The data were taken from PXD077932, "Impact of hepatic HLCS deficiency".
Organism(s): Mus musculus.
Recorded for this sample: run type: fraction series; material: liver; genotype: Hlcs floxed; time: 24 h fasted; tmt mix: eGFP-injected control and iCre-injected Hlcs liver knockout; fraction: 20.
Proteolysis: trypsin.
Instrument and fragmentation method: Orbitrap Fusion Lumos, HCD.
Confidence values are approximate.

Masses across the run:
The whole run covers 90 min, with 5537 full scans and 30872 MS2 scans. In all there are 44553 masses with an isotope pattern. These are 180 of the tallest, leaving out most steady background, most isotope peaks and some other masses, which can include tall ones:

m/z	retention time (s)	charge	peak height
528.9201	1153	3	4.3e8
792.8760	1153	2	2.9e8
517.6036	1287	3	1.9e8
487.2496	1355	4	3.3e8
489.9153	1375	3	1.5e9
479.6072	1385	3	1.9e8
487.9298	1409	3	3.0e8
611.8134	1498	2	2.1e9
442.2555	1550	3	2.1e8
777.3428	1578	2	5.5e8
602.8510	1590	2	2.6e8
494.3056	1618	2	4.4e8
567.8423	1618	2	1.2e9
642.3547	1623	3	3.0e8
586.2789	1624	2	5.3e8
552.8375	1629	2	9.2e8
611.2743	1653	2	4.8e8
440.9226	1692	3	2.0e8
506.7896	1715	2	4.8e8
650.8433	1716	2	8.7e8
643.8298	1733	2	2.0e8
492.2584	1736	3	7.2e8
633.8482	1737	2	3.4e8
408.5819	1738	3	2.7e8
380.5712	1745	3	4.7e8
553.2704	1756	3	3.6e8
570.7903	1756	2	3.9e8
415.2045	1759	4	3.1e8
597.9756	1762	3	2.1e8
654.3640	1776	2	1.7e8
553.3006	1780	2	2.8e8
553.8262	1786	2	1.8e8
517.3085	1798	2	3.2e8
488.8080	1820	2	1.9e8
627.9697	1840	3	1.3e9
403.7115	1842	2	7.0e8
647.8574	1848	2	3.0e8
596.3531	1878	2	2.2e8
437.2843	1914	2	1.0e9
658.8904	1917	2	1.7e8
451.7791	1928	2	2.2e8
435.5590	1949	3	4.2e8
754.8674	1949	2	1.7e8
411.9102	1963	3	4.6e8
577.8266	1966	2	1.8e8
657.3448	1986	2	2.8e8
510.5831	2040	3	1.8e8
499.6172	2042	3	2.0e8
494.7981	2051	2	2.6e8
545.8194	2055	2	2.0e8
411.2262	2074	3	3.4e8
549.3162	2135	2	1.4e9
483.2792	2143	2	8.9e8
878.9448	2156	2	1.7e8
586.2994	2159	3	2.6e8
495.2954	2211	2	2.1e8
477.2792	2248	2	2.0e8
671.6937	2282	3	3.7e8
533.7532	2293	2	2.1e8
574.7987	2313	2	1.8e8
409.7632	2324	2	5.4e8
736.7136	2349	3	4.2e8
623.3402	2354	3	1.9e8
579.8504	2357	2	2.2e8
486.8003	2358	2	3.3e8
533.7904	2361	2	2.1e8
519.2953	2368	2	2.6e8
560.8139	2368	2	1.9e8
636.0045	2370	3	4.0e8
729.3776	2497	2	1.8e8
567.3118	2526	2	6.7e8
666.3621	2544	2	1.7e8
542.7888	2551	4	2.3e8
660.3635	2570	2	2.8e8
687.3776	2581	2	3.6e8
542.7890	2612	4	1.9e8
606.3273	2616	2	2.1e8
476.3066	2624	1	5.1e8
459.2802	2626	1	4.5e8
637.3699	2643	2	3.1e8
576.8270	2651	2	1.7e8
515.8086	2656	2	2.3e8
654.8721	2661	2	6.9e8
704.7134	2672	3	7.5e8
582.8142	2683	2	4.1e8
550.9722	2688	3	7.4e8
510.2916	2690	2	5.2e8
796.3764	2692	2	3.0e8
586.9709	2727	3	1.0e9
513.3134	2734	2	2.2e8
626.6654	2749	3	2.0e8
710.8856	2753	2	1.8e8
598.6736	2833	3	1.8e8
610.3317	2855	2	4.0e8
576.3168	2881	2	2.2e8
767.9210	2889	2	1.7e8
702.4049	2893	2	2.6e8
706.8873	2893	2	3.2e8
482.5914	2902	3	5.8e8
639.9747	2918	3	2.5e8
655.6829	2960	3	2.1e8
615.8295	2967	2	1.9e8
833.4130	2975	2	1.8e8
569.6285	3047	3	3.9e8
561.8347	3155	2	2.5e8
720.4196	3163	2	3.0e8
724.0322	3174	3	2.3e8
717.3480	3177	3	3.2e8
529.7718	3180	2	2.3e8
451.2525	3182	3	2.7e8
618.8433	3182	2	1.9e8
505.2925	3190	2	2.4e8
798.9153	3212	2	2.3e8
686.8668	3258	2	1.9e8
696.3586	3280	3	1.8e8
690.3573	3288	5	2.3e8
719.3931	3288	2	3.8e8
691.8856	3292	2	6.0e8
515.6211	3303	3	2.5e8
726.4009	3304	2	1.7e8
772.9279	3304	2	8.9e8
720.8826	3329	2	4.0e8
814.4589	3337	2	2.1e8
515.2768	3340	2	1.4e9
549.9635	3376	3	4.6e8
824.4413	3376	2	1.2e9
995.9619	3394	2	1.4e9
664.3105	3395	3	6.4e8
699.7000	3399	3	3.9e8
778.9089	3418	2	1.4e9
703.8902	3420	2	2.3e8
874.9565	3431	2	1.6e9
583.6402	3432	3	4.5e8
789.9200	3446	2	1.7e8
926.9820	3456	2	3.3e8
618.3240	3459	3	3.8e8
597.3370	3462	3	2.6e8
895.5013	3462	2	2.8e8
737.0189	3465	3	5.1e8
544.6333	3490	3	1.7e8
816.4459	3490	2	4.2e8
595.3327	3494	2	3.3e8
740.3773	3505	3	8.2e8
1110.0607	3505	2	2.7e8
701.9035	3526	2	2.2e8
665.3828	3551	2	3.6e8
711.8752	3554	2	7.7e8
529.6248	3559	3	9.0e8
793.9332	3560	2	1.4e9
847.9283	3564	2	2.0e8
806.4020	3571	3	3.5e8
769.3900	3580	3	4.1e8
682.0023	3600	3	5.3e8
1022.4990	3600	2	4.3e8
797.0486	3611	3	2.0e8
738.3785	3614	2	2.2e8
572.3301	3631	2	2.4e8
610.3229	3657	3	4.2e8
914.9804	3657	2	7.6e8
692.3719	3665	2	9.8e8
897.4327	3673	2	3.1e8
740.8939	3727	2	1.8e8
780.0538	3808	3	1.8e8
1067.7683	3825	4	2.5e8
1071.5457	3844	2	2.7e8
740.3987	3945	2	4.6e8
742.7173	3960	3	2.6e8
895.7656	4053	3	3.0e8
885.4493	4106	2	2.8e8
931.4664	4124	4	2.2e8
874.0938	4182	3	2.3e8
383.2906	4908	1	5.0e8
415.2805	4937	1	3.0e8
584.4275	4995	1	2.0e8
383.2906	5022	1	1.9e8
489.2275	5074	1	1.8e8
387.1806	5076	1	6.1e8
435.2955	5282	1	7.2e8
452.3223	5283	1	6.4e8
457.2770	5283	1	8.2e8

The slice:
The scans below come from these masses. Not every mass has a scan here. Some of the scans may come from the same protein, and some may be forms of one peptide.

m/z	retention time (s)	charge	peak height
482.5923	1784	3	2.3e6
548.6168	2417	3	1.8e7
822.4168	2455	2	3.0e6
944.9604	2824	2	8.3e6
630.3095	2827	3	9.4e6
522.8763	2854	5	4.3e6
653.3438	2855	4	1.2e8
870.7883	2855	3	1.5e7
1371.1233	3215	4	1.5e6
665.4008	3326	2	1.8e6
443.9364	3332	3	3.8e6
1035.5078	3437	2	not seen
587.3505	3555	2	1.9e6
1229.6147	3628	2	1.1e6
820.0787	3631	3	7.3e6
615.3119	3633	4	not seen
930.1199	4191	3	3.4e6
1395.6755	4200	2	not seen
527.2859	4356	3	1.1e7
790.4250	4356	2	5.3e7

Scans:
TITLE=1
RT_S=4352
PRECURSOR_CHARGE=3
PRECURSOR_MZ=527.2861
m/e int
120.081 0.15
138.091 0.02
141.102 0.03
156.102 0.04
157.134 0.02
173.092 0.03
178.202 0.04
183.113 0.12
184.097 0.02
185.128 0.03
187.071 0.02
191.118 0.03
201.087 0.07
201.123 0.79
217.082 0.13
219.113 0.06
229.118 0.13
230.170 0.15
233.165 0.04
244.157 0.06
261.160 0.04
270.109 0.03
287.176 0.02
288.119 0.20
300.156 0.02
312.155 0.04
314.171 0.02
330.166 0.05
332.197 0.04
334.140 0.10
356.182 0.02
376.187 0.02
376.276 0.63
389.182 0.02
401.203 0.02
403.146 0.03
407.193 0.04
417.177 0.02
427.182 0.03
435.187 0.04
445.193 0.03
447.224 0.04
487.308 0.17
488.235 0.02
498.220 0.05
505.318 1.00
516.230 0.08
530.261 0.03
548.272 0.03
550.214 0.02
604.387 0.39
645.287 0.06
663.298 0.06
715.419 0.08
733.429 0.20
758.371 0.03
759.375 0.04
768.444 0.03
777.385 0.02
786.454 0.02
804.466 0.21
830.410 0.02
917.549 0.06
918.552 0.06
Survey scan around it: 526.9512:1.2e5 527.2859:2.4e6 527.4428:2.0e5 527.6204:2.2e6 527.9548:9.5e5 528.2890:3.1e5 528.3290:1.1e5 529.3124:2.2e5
Annotation:
| m/z | ion |
|---|---|
| 376.28 | y1 +K[TMT6plex] |
| 505.32 | y2 +E |
| 604.39 | y3 +V |
| 733.43 | y4 +E |
| 804.47 | y5 +A |
| 917.55 | y6 +L |
| 229.12 | b2 +DL |
| 330.17 | b3 +T |
| 445.19 | b4 +D |
| 516.23 | b5 +A |
| 663.30 | b6 +F |
| 487.31 | y2-H2O |
| 244.16 | y2-H2O++ |
| 715.42 | y4-H2O |
| 786.45 | y5-H2O |
| 312.16 | b3-H2O |
| 427.18 | b4-H2O |
| 498.22 | b5-H2O |
| 645.29 | b6-H2O |
| 758.37 | b7-H2O |
| 201.12 | a2 |
| 488.24 | a5 |
| 157.13 | internal-LA-CO |
| 173.09 | internal-AE-CO |
| 185.13 | internal-LA |
| 187.07 | internal-DA |
| 191.12 | internal-AF-CO |
| 201.09 | internal-AE |
| 217.08 | internal-TD |
| 219.11 | internal-AF |
| 233.17 | internal-FL-CO |
| 261.16 | internal-FL |
| 270.11 | internal-TDA-H2O |
| 288.12 | internal-TDA |
| 300.16 | internal-AEV |
| 314.17 | internal-LAE |
| 332.20 | internal-AFL |
| 334.14 | internal-DAF |
| 401.20 | internal-LTDA |
| 435.19 | internal-TDAF |
| 447.22 | internal-DAFL |
| 120.08 | imm. F |
| 230.17 | cleaved tag |
| 918.55 | y6 isotope |
Best match: DLTDAFLAEVEK[TMT6plex]
Match confidence: 0.99
Source protein: Cytochrome P450 (Cyp2d22, Q9JKY7)

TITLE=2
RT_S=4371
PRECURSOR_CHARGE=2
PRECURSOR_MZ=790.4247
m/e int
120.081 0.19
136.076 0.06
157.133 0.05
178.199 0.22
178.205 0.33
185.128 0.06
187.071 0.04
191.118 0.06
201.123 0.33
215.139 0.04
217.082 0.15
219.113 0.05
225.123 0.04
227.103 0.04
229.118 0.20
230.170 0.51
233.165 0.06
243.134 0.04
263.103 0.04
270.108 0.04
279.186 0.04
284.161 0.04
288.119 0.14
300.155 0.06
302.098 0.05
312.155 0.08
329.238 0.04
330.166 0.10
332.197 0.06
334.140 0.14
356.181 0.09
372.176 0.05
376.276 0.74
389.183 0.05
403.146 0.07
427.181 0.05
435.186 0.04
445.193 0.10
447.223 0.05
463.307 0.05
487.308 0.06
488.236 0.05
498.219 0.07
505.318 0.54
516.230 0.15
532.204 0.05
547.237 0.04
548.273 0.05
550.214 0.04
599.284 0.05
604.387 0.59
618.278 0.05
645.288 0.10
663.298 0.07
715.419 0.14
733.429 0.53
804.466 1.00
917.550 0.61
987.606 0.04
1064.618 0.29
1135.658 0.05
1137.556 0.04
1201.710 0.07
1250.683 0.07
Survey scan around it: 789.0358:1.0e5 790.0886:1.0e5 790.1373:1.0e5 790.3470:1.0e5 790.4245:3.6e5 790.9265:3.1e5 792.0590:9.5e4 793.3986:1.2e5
Same neutral mass as scan 1, at another charge and at about the same time. Recurring here: scan 1's b5, b6, y1, y2, y3, y4, y5 and y6.
Annotation:
| m/z | ion |
|---|---|
| 376.28 | y1 +K[TMT6plex] |
| 505.32 | y2 +E |
| 604.39 | y3 +V |
| 733.43 | y4 +E |
| 804.47 | y5 +A |
| 917.55 | y6 +L |
| 1064.62 | y7 +F |
| 1135.66 | y8 +A |
| 1250.68 | y9 +D |
| 229.12 | b2 +DL |
| 330.17 | b3 +T |
| 445.19 | b4 +D |
| 516.23 | b5 +A |
| 663.30 | b6 +F |
| 487.31 | y2-H2O |
| 715.42 | y4-H2O |
| 312.16 | b3-H2O |
| 427.18 | b4-H2O |
| 498.22 | b5-H2O |
| 645.29 | b6-H2O |
| 201.12 | a2 |
| 488.24 | a5 |
| 157.13 | internal-LA-CO |
| 185.13 | internal-LA |
| 187.07 | internal-DA |
| 191.12 | internal-AF-CO |
| 215.14 | internal-LT |
| 217.08 | internal-TD |
| 219.11 | internal-AF |
| 270.11 | internal-TDA-H2O |
| 288.12 | internal-TDA |
| 300.16 | internal-AEV |
| 332.20 | internal-AFL |
| 334.14 | internal-DAF |
| 435.19 | internal-TDAF |
| 447.22 | internal-DAFL |
| 120.08 | imm. F |
| 230.17 | cleaved tag |
Best match: DLTDAFLAEVEK[TMT6plex]
Match confidence: 0.99
Source protein: Cytochrome P450 (Cyp2d22, Q9JKY7)

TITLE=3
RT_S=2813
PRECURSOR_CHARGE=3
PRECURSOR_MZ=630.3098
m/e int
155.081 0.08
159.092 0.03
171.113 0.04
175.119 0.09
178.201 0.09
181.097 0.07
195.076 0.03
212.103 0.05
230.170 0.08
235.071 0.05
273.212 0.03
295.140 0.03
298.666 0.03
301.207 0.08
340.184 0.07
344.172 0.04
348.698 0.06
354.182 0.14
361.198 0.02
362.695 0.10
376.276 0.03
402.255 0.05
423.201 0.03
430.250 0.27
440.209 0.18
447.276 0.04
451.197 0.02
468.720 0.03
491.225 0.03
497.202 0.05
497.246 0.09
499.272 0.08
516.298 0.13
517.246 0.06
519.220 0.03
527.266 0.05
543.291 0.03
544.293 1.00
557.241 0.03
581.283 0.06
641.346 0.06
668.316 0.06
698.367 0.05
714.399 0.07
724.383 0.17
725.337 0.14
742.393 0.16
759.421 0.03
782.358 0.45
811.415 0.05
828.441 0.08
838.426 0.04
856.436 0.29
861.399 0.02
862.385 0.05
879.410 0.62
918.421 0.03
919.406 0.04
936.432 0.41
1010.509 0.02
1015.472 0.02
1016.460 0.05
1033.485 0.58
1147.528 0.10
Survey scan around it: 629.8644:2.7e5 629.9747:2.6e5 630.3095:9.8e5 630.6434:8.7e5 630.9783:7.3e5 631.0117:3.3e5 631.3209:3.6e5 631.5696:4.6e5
Annotation:
| m/z | ion |
|---|---|
| 175.12 | y1 +R |
| 361.20 | y2 +W |
| 581.28 | y4 +GY |
| 668.32 | y5 +S |
| 725.34 | y6 +G |
| 782.36 | y7 +G |
| 879.41 | y8 +P |
| 440.21 | y8++ |
| 936.43 | y9 +G |
| 468.72 | y9++ |
| 1033.49 | y10 +P |
| 517.25 | y10++ |
| 1147.53 | y11 +N |
| 301.21 | b1 +[TMT6plex]-A |
| 430.25 | b2 +E |
| 544.29 | b3 +N |
| 641.35 | b4 +P |
| 742.39 | b5 +T |
| 856.44 | b6 +N |
| 1010.51 | b8 +PG |
| 344.17 | y2-NH3 |
| 861.40 | y8-H2O |
| 862.39 | y8-NH3 |
| 918.42 | y9-H2O |
| 919.41 | y9-NH3 |
| 1015.47 | y10-H2O |
| 1016.46 | y10-NH3 |
| 527.27 | b3-NH3 |
| 724.38 | b5-H2O |
| 838.43 | b6-H2O |
| 273.21 | a1 |
| 402.26 | a2 |
| 516.30 | a3 |
| 714.40 | a5 |
| 828.44 | a6 |
| 155.08 | internal-PG |
| 212.10 | internal-NP |
| 519.22 | internal-PGGSGY |
| 159.09 | imm. W |
| 230.17 | cleaved tag |
Best match: [TMT6plex]-AENPTNPGPGGSGYWR
Match confidence: 0.99
Source protein: Fibrinogen alpha chain (Fga, E9PV24)

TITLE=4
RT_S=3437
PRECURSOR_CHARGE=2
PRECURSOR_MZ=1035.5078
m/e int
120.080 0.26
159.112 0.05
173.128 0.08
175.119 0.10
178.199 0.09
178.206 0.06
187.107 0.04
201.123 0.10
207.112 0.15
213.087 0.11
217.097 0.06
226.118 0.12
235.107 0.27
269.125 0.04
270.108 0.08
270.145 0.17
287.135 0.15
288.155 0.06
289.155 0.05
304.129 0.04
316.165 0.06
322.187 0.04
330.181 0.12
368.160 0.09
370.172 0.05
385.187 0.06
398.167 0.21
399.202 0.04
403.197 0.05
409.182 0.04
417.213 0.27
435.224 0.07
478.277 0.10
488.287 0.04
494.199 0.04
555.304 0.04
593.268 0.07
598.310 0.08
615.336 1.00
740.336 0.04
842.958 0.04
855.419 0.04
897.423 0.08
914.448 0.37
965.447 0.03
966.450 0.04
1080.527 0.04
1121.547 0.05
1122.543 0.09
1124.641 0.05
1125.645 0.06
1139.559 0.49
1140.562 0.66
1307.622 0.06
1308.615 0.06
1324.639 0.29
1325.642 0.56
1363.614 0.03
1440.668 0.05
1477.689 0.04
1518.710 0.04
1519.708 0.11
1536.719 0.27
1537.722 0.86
Annotation:
| m/z | ion |
|---|---|
| 175.12 | y1 +R |
| 322.19 | y2 +F |
| 478.28 | y4 +GV |
| 615.34 | y5 +H |
| 914.45 | y8 +PSD |
| 1139.56 | y10 +PQ |
| 1324.64 | y12 +GQ |
| 1536.72 | y14 +PD |
| 235.11 | b2 +FS |
| 435.22 | b4 +IS |
| 598.31 | y5-NH3 |
| 897.42 | y8-NH3 |
| 1121.55 | y10-H2O |
| 1307.62 | y12-NH3 |
| 1518.71 | y14-H2O |
| 217.10 | b2-H2O |
| 330.18 | b3-H2O |
| 417.21 | b4-H2O |
| 207.11 | a2 |
| 159.11 | internal-SV-CO |
| 173.13 | internal-SI-CO |
| 187.11 | internal-SV |
| 201.12 | internal-SI |
| 213.09 | internal-PD |
| 226.12 | internal-QP |
| 270.11 | internal-PDG |
| 270.15 | internal-SIS-H2O |
| 288.16 | internal-SIS |
| 398.17 | internal-PDGQ |
| 409.18 | internal-DHGV |
| 494.20 | internal-PSDHG |
| 593.27 | internal-PSDHGV |
| 120.08 | imm. F |
| 1140.56 | y10 isotope |
| 1308.62 | y12-NH3 isotope |
Best match: FSISVPDGQPQPSDHGVFR
Match confidence: 0.99
Source protein: Cytochrome P450 (Cyp2d22, Q9JKY7)

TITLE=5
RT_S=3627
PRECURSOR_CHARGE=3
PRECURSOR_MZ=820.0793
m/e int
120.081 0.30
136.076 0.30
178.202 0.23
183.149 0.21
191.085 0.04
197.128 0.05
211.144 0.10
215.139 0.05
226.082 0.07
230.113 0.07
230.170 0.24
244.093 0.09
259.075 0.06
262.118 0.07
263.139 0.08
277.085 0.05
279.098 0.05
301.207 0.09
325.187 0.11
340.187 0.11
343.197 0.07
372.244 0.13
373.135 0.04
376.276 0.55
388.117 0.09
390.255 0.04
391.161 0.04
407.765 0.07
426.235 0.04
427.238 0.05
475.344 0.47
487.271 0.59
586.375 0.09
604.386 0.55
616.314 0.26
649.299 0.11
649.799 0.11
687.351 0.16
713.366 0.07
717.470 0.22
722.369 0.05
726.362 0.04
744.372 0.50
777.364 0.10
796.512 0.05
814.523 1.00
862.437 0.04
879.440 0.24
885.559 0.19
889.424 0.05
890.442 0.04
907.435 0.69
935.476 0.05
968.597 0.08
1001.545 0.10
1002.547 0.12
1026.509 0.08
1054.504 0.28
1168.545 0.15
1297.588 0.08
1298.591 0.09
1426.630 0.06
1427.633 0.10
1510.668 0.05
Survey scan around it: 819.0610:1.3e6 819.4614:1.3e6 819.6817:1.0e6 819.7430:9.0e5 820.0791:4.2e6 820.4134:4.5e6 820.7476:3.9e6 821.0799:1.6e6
Annotation:
| m/z | ion |
|---|---|
| 376.28 | y1 +K[TMT6plex] |
| 475.34 | y2 +V |
| 604.39 | y3 +E |
| 717.47 | y4 +I |
| 814.52 | y5 +P |
| 407.77 | y5++ |
| 885.56 | y6 +A |
| 301.21 | b1 +[TMT6plex]-A |
| 372.24 | b2 +A |
| 487.27 | b3 +N[Deamidated] |
| 616.31 | b4 +E |
| 687.35 | b5 +A |
| 744.37 | b6 +G |
| 907.44 | b7 +Y |
| 1054.50 | b8 +F |
| 1168.55 | b9 +N |
| 1297.59 | b10 +E |
| 1426.63 | b11 +E |
| 586.38 | y3-H2O |
| 796.51 | y5-H2O |
| 968.60 | y7-CH4SO |
| 726.36 | b6-H2O |
| 889.42 | b7-H2O |
| 879.44 | a7 |
| 1026.51 | a8 |
| 183.15 | internal-PI-CO |
| 211.14 | internal-PI |
| 226.08 | internal-NE-H2O |
| 244.09 | internal-NE |
| 259.08 | internal-EM[Oxidation]-H2O |
| 262.12 | internal-FN |
| 277.09 | internal-EM[Oxidation] |
| 340.19 | internal-PIE |
| 373.14 | internal-NEE |
| 391.16 | internal-FNE |
| 120.08 | imm. F |
| 136.08 | imm. Y |
| 230.17 | cleaved tag |
| 1298.59 | b10 isotope |
| 1427.63 | b11 isotope |
Best match: [TMT6plex]-AAN[Deamidated]EAGYFNEEM[Oxidation]APIEVK[TMT6plex]
Match confidence: 0.99
Source protein: 3-ketoacyl-CoA thiolase, mitochondrial (Acaa2, Q8BWT1)

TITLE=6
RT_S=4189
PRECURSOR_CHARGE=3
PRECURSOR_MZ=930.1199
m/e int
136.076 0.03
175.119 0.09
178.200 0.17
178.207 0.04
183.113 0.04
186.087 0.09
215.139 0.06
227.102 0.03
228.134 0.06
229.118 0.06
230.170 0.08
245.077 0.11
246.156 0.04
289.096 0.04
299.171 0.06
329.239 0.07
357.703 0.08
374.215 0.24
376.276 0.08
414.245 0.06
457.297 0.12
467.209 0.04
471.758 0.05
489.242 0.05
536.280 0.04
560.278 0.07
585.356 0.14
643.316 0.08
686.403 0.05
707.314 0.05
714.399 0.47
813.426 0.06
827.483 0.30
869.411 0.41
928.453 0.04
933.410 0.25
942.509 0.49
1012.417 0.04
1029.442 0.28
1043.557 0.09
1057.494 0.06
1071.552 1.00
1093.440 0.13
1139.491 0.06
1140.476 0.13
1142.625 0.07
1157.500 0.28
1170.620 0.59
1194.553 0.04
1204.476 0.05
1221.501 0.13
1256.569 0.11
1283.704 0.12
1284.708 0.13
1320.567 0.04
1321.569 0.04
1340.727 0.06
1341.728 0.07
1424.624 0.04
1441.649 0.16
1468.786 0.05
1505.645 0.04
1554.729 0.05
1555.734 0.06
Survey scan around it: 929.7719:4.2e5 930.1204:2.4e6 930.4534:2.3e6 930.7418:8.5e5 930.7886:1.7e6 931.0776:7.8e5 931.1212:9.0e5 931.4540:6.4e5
Annotation:
| m/z | ion |
|---|---|
| 175.12 | y1 +R |
| 246.16 | y2 +A |
| 374.22 | y3 +Q |
| 489.24 | y4 +D |
| 560.28 | y5 +A |
| 707.31 | y6 +M[Oxidation] |
| 933.41 | y8 +PE |
| 467.21 | y8++ |
| 1093.44 | y9 +C[Carbamidomethyl] |
| 1221.50 | y10 +Q |
| 1320.57 | y11 +V |
| 1505.65 | y13 +GQ |
| 329.24 | b1 +[TMT6plex]-V |
| 457.30 | b2 +Q |
| 585.36 | b3 +Q |
| 714.40 | b4 +E |
| 827.48 | b5 +I |
| 942.51 | b6 +D |
| 1071.55 | b7 +E |
| 1170.62 | b8 +V |
| 1283.70 | b9 +I |
| 1340.73 | b10 +G |
| 1468.79 | b11 +Q |
| 643.32 | y6-CH4SO |
| 869.41 | y8-CH4SO |
| 1029.44 | y9-CH4SO |
| 1157.50 | y10-CH4SO |
| 1204.48 | y10-NH3 |
| 1256.57 | y11-CH4SO |
| 1441.65 | y13-CH4SO |
| 1554.73 | y14-CH4SO |
| 686.40 | a4 |
| 1043.56 | a7 |
| 1142.63 | a8 |
| 186.09 | internal-GQ |
| 227.10 | internal-PE |
| 228.13 | internal-QV |
| 229.12 | internal-ID |
| 245.08 | internal-DE |
| 289.10 | internal-QC[Carbamidomethyl] |
| 299.17 | internal-IGQ |
| 230.17 | cleaved tag |
| 1284.71 | b9 isotope |
| 1321.57 | y11 isotope |
| 1341.73 | b10 isotope |
| 1555.73 | y14-CH4SO isotope |
Best match: [TMT6plex]-VQQEIDEVIGQVQC[Carbamidomethyl]PEM[Oxidation]ADQAR
Match confidence: 0.99
Source protein: Cytochrome P450 (Cyp2d22, Q9JKY7)

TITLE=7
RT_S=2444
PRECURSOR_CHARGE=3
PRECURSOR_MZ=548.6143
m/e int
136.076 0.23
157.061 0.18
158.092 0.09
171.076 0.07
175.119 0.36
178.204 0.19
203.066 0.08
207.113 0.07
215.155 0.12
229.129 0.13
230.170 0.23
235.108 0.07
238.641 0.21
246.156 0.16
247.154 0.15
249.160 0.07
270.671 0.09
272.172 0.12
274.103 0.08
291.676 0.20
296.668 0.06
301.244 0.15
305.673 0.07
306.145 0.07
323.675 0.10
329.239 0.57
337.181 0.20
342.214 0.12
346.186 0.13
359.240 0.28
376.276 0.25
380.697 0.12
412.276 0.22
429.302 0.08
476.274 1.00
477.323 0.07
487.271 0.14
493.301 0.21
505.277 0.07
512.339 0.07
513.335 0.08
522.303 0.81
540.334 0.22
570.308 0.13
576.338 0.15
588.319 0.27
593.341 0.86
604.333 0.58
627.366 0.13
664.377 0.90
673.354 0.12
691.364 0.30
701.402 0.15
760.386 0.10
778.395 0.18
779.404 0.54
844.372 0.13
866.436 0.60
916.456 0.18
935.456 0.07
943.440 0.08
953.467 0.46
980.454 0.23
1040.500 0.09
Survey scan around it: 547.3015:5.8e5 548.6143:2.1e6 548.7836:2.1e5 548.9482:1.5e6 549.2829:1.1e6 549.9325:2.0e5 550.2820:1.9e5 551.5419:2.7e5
Annotation:
| m/z | ion |
|---|---|
| 175.12 | y1 +R |
| 246.16 | y2 +A |
| 359.24 | y3 +L |
| 522.30 | y4 +Y |
| 593.34 | y5 +A |
| 664.38 | y6 +A |
| 779.40 | y7 +D |
| 866.44 | y8 +S |
| 953.47 | y9 +S |
| 1040.50 | y10 +S |
| 329.24 | b1 +[TMT6plex]-V |
| 476.27 | b2 +M[Oxidation] |
| 604.33 | b3 +Q |
| 691.36 | b4 +S |
| 778.40 | b5 +S |
| 980.45 | b7 +SD |
| 158.09 | y1-NH3 |
| 229.13 | y2-NH3 |
| 342.21 | y3-NH3 |
| 505.28 | y4-NH3 |
| 935.46 | y9-H2O |
| 412.28 | b2-CH4SO |
| 540.33 | b3-CH4SO |
| 627.37 | b4-CH4SO |
| 673.35 | b4-H2O |
| 760.39 | b5-H2O |
| 916.46 | b7-CH4SO |
| 301.24 | a1 |
| 576.34 | a3 |
| 203.07 | internal-SD |
| 207.11 | internal-AY-CO |
| 235.11 | internal-AY |
| 274.10 | internal-SDA |
| 306.15 | internal-AAY |
| 136.08 | imm. Y |
| 230.17 | cleaved tag |
Best match: [TMT6plex]-VM[Oxidation]QSSSDAAYLAR
Match confidence: 0.99
Source protein: 3-ketoacyl-CoA thiolase, mitochondrial (Acaa2, Q8BWT1)

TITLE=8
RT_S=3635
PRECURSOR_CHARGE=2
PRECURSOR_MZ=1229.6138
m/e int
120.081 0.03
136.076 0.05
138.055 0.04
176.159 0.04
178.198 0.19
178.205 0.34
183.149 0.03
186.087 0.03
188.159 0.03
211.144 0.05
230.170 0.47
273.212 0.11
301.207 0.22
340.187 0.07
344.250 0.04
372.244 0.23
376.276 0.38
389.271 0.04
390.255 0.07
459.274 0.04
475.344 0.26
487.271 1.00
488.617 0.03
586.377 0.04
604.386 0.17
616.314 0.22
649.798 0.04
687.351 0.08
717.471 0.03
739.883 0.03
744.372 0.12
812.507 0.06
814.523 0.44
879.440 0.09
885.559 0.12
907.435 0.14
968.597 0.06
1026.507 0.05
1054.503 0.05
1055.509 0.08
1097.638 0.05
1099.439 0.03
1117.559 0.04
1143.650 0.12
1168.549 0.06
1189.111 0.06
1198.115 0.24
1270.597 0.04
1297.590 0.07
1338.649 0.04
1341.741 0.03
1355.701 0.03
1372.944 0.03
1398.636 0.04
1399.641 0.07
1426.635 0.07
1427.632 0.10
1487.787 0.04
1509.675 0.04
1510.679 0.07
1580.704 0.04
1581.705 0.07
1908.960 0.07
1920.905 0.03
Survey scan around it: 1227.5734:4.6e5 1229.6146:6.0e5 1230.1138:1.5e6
Same neutral mass as scan 5, at another charge and at about the same time. Shared peaks include that scan's b10, b11, y1, y2, y3, y4, y5 and y6.
Annotation:
| m/z | ion |
|---|---|
| 376.28 | y1 +K[TMT6plex] |
| 475.34 | y2 +V |
| 604.39 | y3 +E |
| 717.47 | y4 +I |
| 814.52 | y5 +P |
| 885.56 | y6 +A |
| 301.21 | b1 +[TMT6plex]-A |
| 372.24 | b2 +A |
| 487.27 | b3 +N[Deamidated] |
| 616.31 | b4 +E |
| 687.35 | b5 +A |
| 744.37 | b6 +G |
| 907.44 | b7 +Y |
| 1054.50 | b8 +F |
| 1168.55 | b9 +N |
| 1297.59 | b10 +E |
| 1426.64 | b11 +E |
| 586.38 | y3-H2O |
| 968.60 | y7-CH4SO |
| 1097.64 | y8-CH4SO |
| 1487.79 | y11-CH4SO |
| 1509.68 | b12-CH4SO |
| 1580.70 | b13-CH4SO |
| 273.21 | a1 |
| 344.25 | a2 |
| 459.27 | a3 |
| 879.44 | a7 |
| 1026.51 | a8 |
| 1398.64 | a11 |
| 183.15 | internal-PI-CO |
| 211.14 | internal-PI |
| 340.19 | internal-PIE |
| 120.08 | imm. F |
| 136.08 | imm. Y |
| 230.17 | cleaved tag |
| 1427.63 | b11 isotope |
| 1510.68 | b12-CH4SO isotope |
| 1581.71 | b13-CH4SO isotope |
Best match: [TMT6plex]-AAN[Deamidated]EAGYFNEEM[Oxidation]APIEVK[TMT6plex]
Match confidence: 0.99
Source protein: 3-ketoacyl-CoA thiolase, mitochondrial (Acaa2, Q8BWT1)

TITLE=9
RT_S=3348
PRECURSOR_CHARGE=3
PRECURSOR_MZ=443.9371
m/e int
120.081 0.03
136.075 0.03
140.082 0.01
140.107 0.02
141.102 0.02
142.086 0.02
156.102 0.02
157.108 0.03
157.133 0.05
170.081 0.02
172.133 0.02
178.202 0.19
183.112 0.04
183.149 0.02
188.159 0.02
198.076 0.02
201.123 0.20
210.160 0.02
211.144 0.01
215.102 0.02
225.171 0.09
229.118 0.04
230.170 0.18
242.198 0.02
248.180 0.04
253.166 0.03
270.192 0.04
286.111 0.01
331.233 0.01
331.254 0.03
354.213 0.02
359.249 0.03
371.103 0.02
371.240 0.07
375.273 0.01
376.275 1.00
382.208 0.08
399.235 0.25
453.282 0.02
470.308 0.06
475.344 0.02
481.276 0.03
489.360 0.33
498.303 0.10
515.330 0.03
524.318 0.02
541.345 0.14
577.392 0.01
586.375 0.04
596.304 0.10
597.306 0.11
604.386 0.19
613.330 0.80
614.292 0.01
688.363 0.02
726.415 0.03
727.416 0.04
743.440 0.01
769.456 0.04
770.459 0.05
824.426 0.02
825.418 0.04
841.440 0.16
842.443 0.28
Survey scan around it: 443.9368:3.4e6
Annotation:
| m/z | ion |
|---|---|
| 376.28 | y1 +K[TMT6plex] |
| 489.36 | y2 +I |
| 604.39 | y3 +D |
| 270.19 | b2 +RL |
| 399.24 | b3 +E |
| 498.30 | b4 +V |
| 613.33 | b5 +D |
| 726.42 | b6 +I |
| 841.44 | b7 +D |
| 359.25 | y1-NH3 |
| 586.38 | y3-H2O |
| 253.17 | b2-NH3 |
| 382.21 | b3-NH3 |
| 481.28 | b4-NH3 |
| 596.30 | b5-NH3 |
| 242.20 | a2 |
| 371.24 | a3 |
| 470.31 | a4 |
| 201.12 | internal-EV-CO |
| 215.10 | internal-VD |
| 229.12 | internal-EV |
| 230.17 | cleaved tag |
Best match: RLEVDIDIK[TMT6plex]
Match confidence: 0.99
Source protein: Fibrinogen alpha chain (Fga, E9PV24)

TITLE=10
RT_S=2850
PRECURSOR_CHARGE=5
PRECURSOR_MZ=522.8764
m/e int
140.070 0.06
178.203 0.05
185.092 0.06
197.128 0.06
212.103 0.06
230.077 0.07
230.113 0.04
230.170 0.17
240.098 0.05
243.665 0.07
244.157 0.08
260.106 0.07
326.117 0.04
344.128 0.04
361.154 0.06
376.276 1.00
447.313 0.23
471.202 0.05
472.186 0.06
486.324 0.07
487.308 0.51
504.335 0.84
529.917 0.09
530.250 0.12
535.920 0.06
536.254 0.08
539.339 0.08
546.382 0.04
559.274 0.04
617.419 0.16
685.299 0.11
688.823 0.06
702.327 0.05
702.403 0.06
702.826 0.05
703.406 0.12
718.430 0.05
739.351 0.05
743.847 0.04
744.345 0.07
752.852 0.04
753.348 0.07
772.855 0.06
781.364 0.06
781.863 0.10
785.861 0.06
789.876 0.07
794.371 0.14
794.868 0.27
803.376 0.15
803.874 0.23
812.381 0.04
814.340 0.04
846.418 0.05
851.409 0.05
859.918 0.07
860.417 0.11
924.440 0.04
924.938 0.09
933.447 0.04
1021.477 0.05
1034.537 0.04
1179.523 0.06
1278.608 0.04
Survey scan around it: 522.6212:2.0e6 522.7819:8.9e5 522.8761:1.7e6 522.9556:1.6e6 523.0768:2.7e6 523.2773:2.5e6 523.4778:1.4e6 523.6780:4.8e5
Annotation:
| m/z | ion |
|---|---|
| 376.28 | y1 +K[TMT6plex] |
| 504.34 | y2 +Q |
| 617.42 | y3 +L |
| 230.11 | b2 +QT |
| 361.15 | b3 +M |
| 812.38 | b14++ |
| 933.45 | b16++ +LE |
| 486.32 | y2-H2O |
| 487.31 | y2-NH3 |
| 244.16 | y2-NH3++ |
| 212.10 | b2-H2O |
| 344.13 | b3-NH3 |
| 471.20 | b4-H2O |
| 472.19 | b4-NH3 |
| 685.30 | b6-H2O |
| 814.34 | b7-H2O |
| 1179.52 | b10-NH3 |
| 702.33 | b12-H2O++ |
| 702.83 | b12-NH3++ |
| 752.85 | b13-H2O++ |
| 753.35 | b13-NH3++ |
| 803.38 | b14-H2O++ |
| 803.87 | b14-NH3++ |
| 859.92 | b15-H2O++ |
| 860.42 | b15-NH3++ |
| 924.44 | b16-H2O++ |
| 924.94 | b16-NH3++ |
| 260.11 | internal-MQ |
| 230.17 | cleaved tag |
Best match: QTMQVDEHARPQTTLEQLQK[TMT6plex]
Match confidence: 0.90
Source protein: 3-ketoacyl-CoA thiolase, mitochondrial (Acaa2, Q8BWT1)

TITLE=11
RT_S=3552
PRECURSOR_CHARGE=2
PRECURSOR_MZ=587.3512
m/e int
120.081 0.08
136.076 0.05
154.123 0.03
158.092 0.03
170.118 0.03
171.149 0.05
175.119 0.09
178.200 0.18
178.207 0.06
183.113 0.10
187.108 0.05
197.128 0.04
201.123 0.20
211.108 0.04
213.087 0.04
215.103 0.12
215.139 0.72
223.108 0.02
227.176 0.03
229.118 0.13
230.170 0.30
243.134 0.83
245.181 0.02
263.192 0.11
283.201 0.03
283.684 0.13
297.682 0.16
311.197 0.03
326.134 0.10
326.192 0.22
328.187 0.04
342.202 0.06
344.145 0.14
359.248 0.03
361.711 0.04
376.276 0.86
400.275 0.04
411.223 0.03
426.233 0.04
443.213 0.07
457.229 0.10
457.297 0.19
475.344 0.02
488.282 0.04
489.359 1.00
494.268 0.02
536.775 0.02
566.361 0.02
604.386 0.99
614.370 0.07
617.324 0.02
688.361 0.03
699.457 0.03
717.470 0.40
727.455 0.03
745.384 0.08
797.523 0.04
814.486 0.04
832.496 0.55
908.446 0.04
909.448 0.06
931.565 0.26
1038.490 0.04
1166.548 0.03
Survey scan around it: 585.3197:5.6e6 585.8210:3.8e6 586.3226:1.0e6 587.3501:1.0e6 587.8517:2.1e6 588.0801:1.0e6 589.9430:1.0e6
Relative to scan 9, the neutral mass is about 156.10 Da lighter. Shared peaks include scan 9's y1, y2 and y3. Moved by the same mass: that scan's b3 to 243.13 (b2 here), b4 to 342.20 (b3 here), b5 to 457.23 (b4 here).
Annotation:
| m/z | ion |
|---|---|
| 376.28 | y1 +K[TMT6plex] |
| 489.36 | y2 +I |
| 604.39 | y3 +D |
| 717.47 | y4 +I |
| 832.50 | y5 +D |
| 931.57 | y6 +V |
| 243.13 | b2 +LE |
| 342.20 | b3 +V |
| 457.23 | b4 +D |
| 359.25 | y1-NH3 |
| 699.46 | y4-H2O |
| 814.49 | y5-H2O |
| 215.14 | a2 |
| 187.11 | internal-VD-CO |
| 201.12 | internal-EV-CO |
| 211.11 | internal-EV-H2O |
| 215.10 | internal-VD |
| 229.12 | internal-EV |
| 326.13 | internal-EVD-H2O |
| 328.19 | internal-VDI |
| 344.15 | internal-EVD |
| 443.21 | internal-VDID |
| 230.17 | cleaved tag |
Best match: LEVDIDIK[TMT6plex]
Match confidence: 0.99
Source protein: Fibrinogen alpha chain (Fga, E9PV24)

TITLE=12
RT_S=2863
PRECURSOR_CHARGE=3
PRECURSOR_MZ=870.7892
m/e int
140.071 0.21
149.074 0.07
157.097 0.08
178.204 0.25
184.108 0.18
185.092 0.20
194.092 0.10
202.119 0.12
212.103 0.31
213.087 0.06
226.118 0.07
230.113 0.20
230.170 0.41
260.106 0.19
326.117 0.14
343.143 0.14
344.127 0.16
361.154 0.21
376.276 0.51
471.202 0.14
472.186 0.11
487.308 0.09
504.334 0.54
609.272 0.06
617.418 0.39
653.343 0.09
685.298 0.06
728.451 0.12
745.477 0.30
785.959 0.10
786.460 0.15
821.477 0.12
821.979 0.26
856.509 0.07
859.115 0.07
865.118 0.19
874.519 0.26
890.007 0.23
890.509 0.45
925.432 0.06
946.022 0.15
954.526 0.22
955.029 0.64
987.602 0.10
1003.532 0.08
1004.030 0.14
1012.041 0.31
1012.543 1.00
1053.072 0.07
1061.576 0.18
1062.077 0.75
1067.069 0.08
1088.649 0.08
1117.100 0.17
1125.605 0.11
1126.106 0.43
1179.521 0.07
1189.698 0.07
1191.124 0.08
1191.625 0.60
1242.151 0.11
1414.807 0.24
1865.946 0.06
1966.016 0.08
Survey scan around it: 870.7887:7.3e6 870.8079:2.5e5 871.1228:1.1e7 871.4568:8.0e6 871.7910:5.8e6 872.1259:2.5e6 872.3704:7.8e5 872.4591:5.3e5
The same neutral mass as scan 10, at another charge and at about the same time. Recurring here: that scan's b2, b3, y1, y2 and y3.
Annotation:
| m/z | ion |
|---|---|
| 376.28 | y1 +K[TMT6plex] |
| 504.33 | y2 +Q |
| 617.42 | y3 +L |
| 745.48 | y4 +Q |
| 874.52 | y5 +E |
| 987.60 | y6 +L |
| 1088.65 | y7 +T |
| 1189.70 | y8 +T |
| 1414.81 | y10 +PQ |
| 785.96 | y11++ +R |
| 821.48 | y12++ +A |
| 890.01 | y13++ +H |
| 954.53 | y14++ +E |
| 1012.04 | y15++ +D |
| 1061.58 | y16++ +V |
| 1125.61 | y17++ +Q |
| 1191.12 | y18++ +M |
| 230.11 | b2 +QT |
| 361.15 | b3 +M |
| 487.31 | y2-NH3 |
| 728.45 | y4-NH3 |
| 856.51 | y5-H2O |
| 946.02 | y14-NH3++ |
| 1003.53 | y15-NH3++ |
| 1053.07 | y16-NH3++ |
| 1117.10 | y17-NH3++ |
| 212.10 | b2-H2O |
| 213.09 | b2-NH3 |
| 343.14 | b3-H2O |
| 344.13 | b3-NH3 |
| 471.20 | b4-H2O |
| 472.19 | b4-NH3 |
| 685.30 | b6-H2O |
| 1179.52 | b10-NH3 |
| 202.12 | a2 |
| 865.12 | parent-NH3+++ |
| 226.12 | internal-PQ |
| 260.11 | internal-MQ |
| 230.17 | cleaved tag |
| 786.46 | y11++ isotope |
| 890.51 | y13++ isotope |
| 1004.03 | y15-NH3++ isotope |
Best match: QTMQVDEHARPQTTLEQLQK[TMT6plex]
Match confidence: 0.99
Source protein: 3-ketoacyl-CoA thiolase, mitochondrial (Acaa2, Q8BWT1)

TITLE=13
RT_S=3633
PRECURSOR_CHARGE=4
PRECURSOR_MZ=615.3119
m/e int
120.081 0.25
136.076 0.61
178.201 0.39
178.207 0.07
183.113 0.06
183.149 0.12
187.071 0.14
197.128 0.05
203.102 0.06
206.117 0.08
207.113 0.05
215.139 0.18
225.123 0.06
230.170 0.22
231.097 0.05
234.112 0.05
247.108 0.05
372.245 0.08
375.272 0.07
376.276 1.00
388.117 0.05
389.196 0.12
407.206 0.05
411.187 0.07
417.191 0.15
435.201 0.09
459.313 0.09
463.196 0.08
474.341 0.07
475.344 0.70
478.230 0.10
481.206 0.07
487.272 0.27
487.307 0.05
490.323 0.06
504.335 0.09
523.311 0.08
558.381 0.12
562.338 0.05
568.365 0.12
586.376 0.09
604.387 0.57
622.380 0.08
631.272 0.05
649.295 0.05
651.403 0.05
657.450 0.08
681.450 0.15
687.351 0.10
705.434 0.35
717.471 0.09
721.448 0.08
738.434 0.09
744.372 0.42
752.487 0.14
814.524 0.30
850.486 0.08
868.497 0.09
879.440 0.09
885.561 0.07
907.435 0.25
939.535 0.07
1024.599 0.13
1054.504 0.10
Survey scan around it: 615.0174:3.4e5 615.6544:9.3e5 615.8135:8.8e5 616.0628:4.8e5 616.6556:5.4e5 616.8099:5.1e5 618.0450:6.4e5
Same neutral mass as scan 5, in a different charge state and at about the same time. The peaks in common include that scan's b7, b8, y1, y2, y3, y4, y5 and y6.
Annotation:
| m/z | ion |
|---|---|
| 376.28 | y1 +K[TMT6plex] |
| 475.34 | y2 +V |
| 604.39 | y3 +E |
| 717.47 | y4 +I |
| 814.52 | y5 +P |
| 885.56 | y6 +A |
| 372.25 | b2 +[TMT6plex]-AA |
| 487.27 | b3 +N[Deamidated] |
| 687.35 | b5 +EA |
| 744.37 | b6 +G |
| 907.44 | b7 +Y |
| 1054.50 | b8 +F |
| 586.38 | y3-H2O |
| 879.44 | a7 |
| 187.07 | internal-AN[Deamidated] |
| 120.08 | imm. F |
| 136.08 | imm. Y |
| 230.17 | cleaved tag |
Best match: [TMT6plex]-AAN[Deamidated]EAGYFNEEM[Oxidation]APIEVK[TMT6plex]
Match confidence: 0.99
Source protein: 3-ketoacyl-CoA thiolase, mitochondrial (Acaa2, Q8BWT1)

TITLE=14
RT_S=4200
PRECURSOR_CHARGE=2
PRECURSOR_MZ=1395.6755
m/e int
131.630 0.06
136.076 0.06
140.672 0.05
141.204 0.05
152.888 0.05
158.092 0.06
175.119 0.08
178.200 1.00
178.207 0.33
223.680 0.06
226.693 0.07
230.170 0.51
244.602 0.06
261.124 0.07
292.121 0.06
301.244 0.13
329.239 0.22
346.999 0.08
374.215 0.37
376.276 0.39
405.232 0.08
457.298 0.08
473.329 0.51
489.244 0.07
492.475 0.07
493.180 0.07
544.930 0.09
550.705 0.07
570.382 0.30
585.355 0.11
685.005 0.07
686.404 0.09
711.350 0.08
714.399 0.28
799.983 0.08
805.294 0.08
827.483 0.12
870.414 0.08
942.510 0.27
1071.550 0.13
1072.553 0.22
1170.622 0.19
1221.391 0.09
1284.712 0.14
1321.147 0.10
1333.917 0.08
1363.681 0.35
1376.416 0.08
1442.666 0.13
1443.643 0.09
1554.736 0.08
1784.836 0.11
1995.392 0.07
Annotation:
| m/z | ion |
|---|---|
| 175.12 | y1 +R |
| 374.22 | y3 +QA |
| 489.24 | y4 +D |
| 329.24 | b1 +[TMT6plex]-V |
| 457.30 | b2 +Q |
| 585.36 | b3 +Q |
| 714.40 | b4 +E |
| 827.48 | b5 +I |
| 942.51 | b6 +D |
| 1071.55 | b7 +E |
| 1170.62 | b8 +V |
| 158.09 | y1-NH3 |
| 1554.74 | y14-CH4SO |
| 301.24 | a1 |
| 686.40 | a4 |
| 230.17 | cleaved tag |
| 1072.55 | b7 isotope |
Best match: [TMT6plex]-VQQEIDEVIGQVQC[Carbamidomethyl]PEM[Oxidation]ADQAR as its M+2 isotope
Match confidence: 0.85
Source protein: Cytochrome P450 (Cyp2d22, Q9JKY7)

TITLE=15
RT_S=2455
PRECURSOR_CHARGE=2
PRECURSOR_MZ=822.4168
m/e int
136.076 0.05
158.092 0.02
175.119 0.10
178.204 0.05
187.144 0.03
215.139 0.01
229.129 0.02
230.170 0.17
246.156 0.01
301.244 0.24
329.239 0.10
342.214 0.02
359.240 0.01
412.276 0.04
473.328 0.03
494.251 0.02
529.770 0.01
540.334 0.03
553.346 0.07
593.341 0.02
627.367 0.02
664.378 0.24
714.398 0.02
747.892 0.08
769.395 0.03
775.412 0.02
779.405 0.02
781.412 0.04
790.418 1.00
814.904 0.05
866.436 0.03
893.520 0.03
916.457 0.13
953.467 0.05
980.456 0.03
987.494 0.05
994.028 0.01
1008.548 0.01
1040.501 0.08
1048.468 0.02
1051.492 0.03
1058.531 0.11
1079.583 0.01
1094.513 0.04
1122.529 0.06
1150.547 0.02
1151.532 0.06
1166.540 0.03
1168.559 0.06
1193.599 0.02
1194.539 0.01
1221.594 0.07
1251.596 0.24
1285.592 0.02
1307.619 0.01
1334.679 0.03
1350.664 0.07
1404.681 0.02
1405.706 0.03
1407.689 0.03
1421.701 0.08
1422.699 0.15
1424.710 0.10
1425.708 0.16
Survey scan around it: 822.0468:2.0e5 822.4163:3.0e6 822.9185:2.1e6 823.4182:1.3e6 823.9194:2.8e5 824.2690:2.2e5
Same neutral mass as scan 7, at another charge and at about the same time. Recurring here: that scan's y2, y3, y5, y6, y7, y8, y9 and y10.
Annotation:
| m/z | ion |
|---|---|
| 175.12 | y1 +R |
| 246.16 | y2 +A |
| 359.24 | y3 +L |
| 593.34 | y5 +AY |
| 664.38 | y6 +A |
| 779.41 | y7 +D |
| 866.44 | y8 +S |
| 953.47 | y9 +S |
| 1040.50 | y10 +S |
| 1168.56 | y11 +Q |
| 329.24 | b1 +[TMT6plex]-V |
| 980.46 | b7 |
| 1051.49 | b8 +A |
| 1122.53 | b9 +A |
| 1285.59 | b10 +Y |
| 158.09 | y1-NH3 |
| 229.13 | y2-NH3 |
| 342.21 | y3-NH3 |
| 1150.55 | y11-H2O |
| 1151.53 | y11-NH3 |
| 1251.60 | y12-CH4SO |
| 412.28 | b2-CH4SO |
| 540.33 | b3-CH4SO |
| 627.37 | b4-CH4SO |
| 714.40 | b5-CH4SO |
| 916.46 | b7-CH4SO |
| 987.49 | b8-CH4SO |
| 1058.53 | b9-CH4SO |
| 1221.59 | b10-CH4SO |
| 1334.68 | b11-CH4SO |
| 301.24 | a1 |
| 790.42 | parent-CH4SO++ |
| 136.08 | imm. Y |
| 230.17 | cleaved tag |
Best match: [TMT6plex]-VM[Oxidation]QSSSDAAYLAR
Match confidence: 0.99
Source protein: 3-ketoacyl-CoA thiolase, mitochondrial (Acaa2, Q8BWT1)

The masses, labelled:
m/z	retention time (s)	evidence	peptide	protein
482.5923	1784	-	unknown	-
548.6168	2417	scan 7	[TMT6plex]-VM[Oxidation]QSSSDAAYLAR	Acaa2
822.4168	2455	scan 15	[TMT6plex]-VM[Oxidation]QSSSDAAYLAR	Acaa2
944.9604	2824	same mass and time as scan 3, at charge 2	[TMT6plex]-AENPTNPGPGGSGYWR	Fga
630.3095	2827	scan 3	[TMT6plex]-AENPTNPGPGGSGYWR	Fga
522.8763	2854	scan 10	QTMQVDEHARPQTTLEQLQK[TMT6plex]	Acaa2
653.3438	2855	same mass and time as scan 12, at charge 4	QTMQVDEHARPQTTLEQLQK[TMT6plex]	Acaa2
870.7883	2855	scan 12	QTMQVDEHARPQTTLEQLQK[TMT6plex]	Acaa2
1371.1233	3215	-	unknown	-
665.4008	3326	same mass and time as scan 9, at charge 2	RLEVDIDIK[TMT6plex]	Fga
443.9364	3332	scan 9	RLEVDIDIK[TMT6plex]	Fga
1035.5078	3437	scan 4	FSISVPDGQPQPSDHGVFR	Cyp2d22
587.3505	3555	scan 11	LEVDIDIK[TMT6plex]	Fga
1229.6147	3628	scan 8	[TMT6plex]-AAN[Deamidated]EAGYFNEEM[Oxidation]APIEVK[TMT6plex]	Acaa2
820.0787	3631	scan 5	[TMT6plex]-AAN[Deamidated]EAGYFNEEM[Oxidation]APIEVK[TMT6plex]	Acaa2
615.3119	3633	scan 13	[TMT6plex]-AAN[Deamidated]EAGYFNEEM[Oxidation]APIEVK[TMT6plex]	Acaa2
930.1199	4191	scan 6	[TMT6plex]-VQQEIDEVIGQVQC[Carbamidomethyl]PEM[Oxidation]ADQAR	Cyp2d22
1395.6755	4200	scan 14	[TMT6plex]-VQQEIDEVIGQVQC[Carbamidomethyl]PEM[Oxidation]ADQAR as its M+2 isotope	Cyp2d22
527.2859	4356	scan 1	DLTDAFLAEVEK[TMT6plex]	Cyp2d22
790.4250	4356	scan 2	DLTDAFLAEVEK[TMT6plex]	Cyp2d22

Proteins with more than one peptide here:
- Scans 1, 2, 4, 6 and 14: 3 peptides of Cytochrome P450 (Cyp2d22, Q9JKY7). These scans cover residues 273-284, 334-355 and 467-485 of its 500 residues.
- Scans 3, 9 and 11: 3 peptides of Fibrinogen alpha chain (Fga, E9PV24). These scans cover residues 169-177 and 296-311 of its 789 residues.
- Scans 5, 7, 8, 10, 12, 13 and 15: 3 peptides of 3-ketoacyl-CoA thiolase, mitochondrial (Acaa2, Q8BWT1). These scans cover residues 59-71, 192-209 and 215-234 of its 397 residues.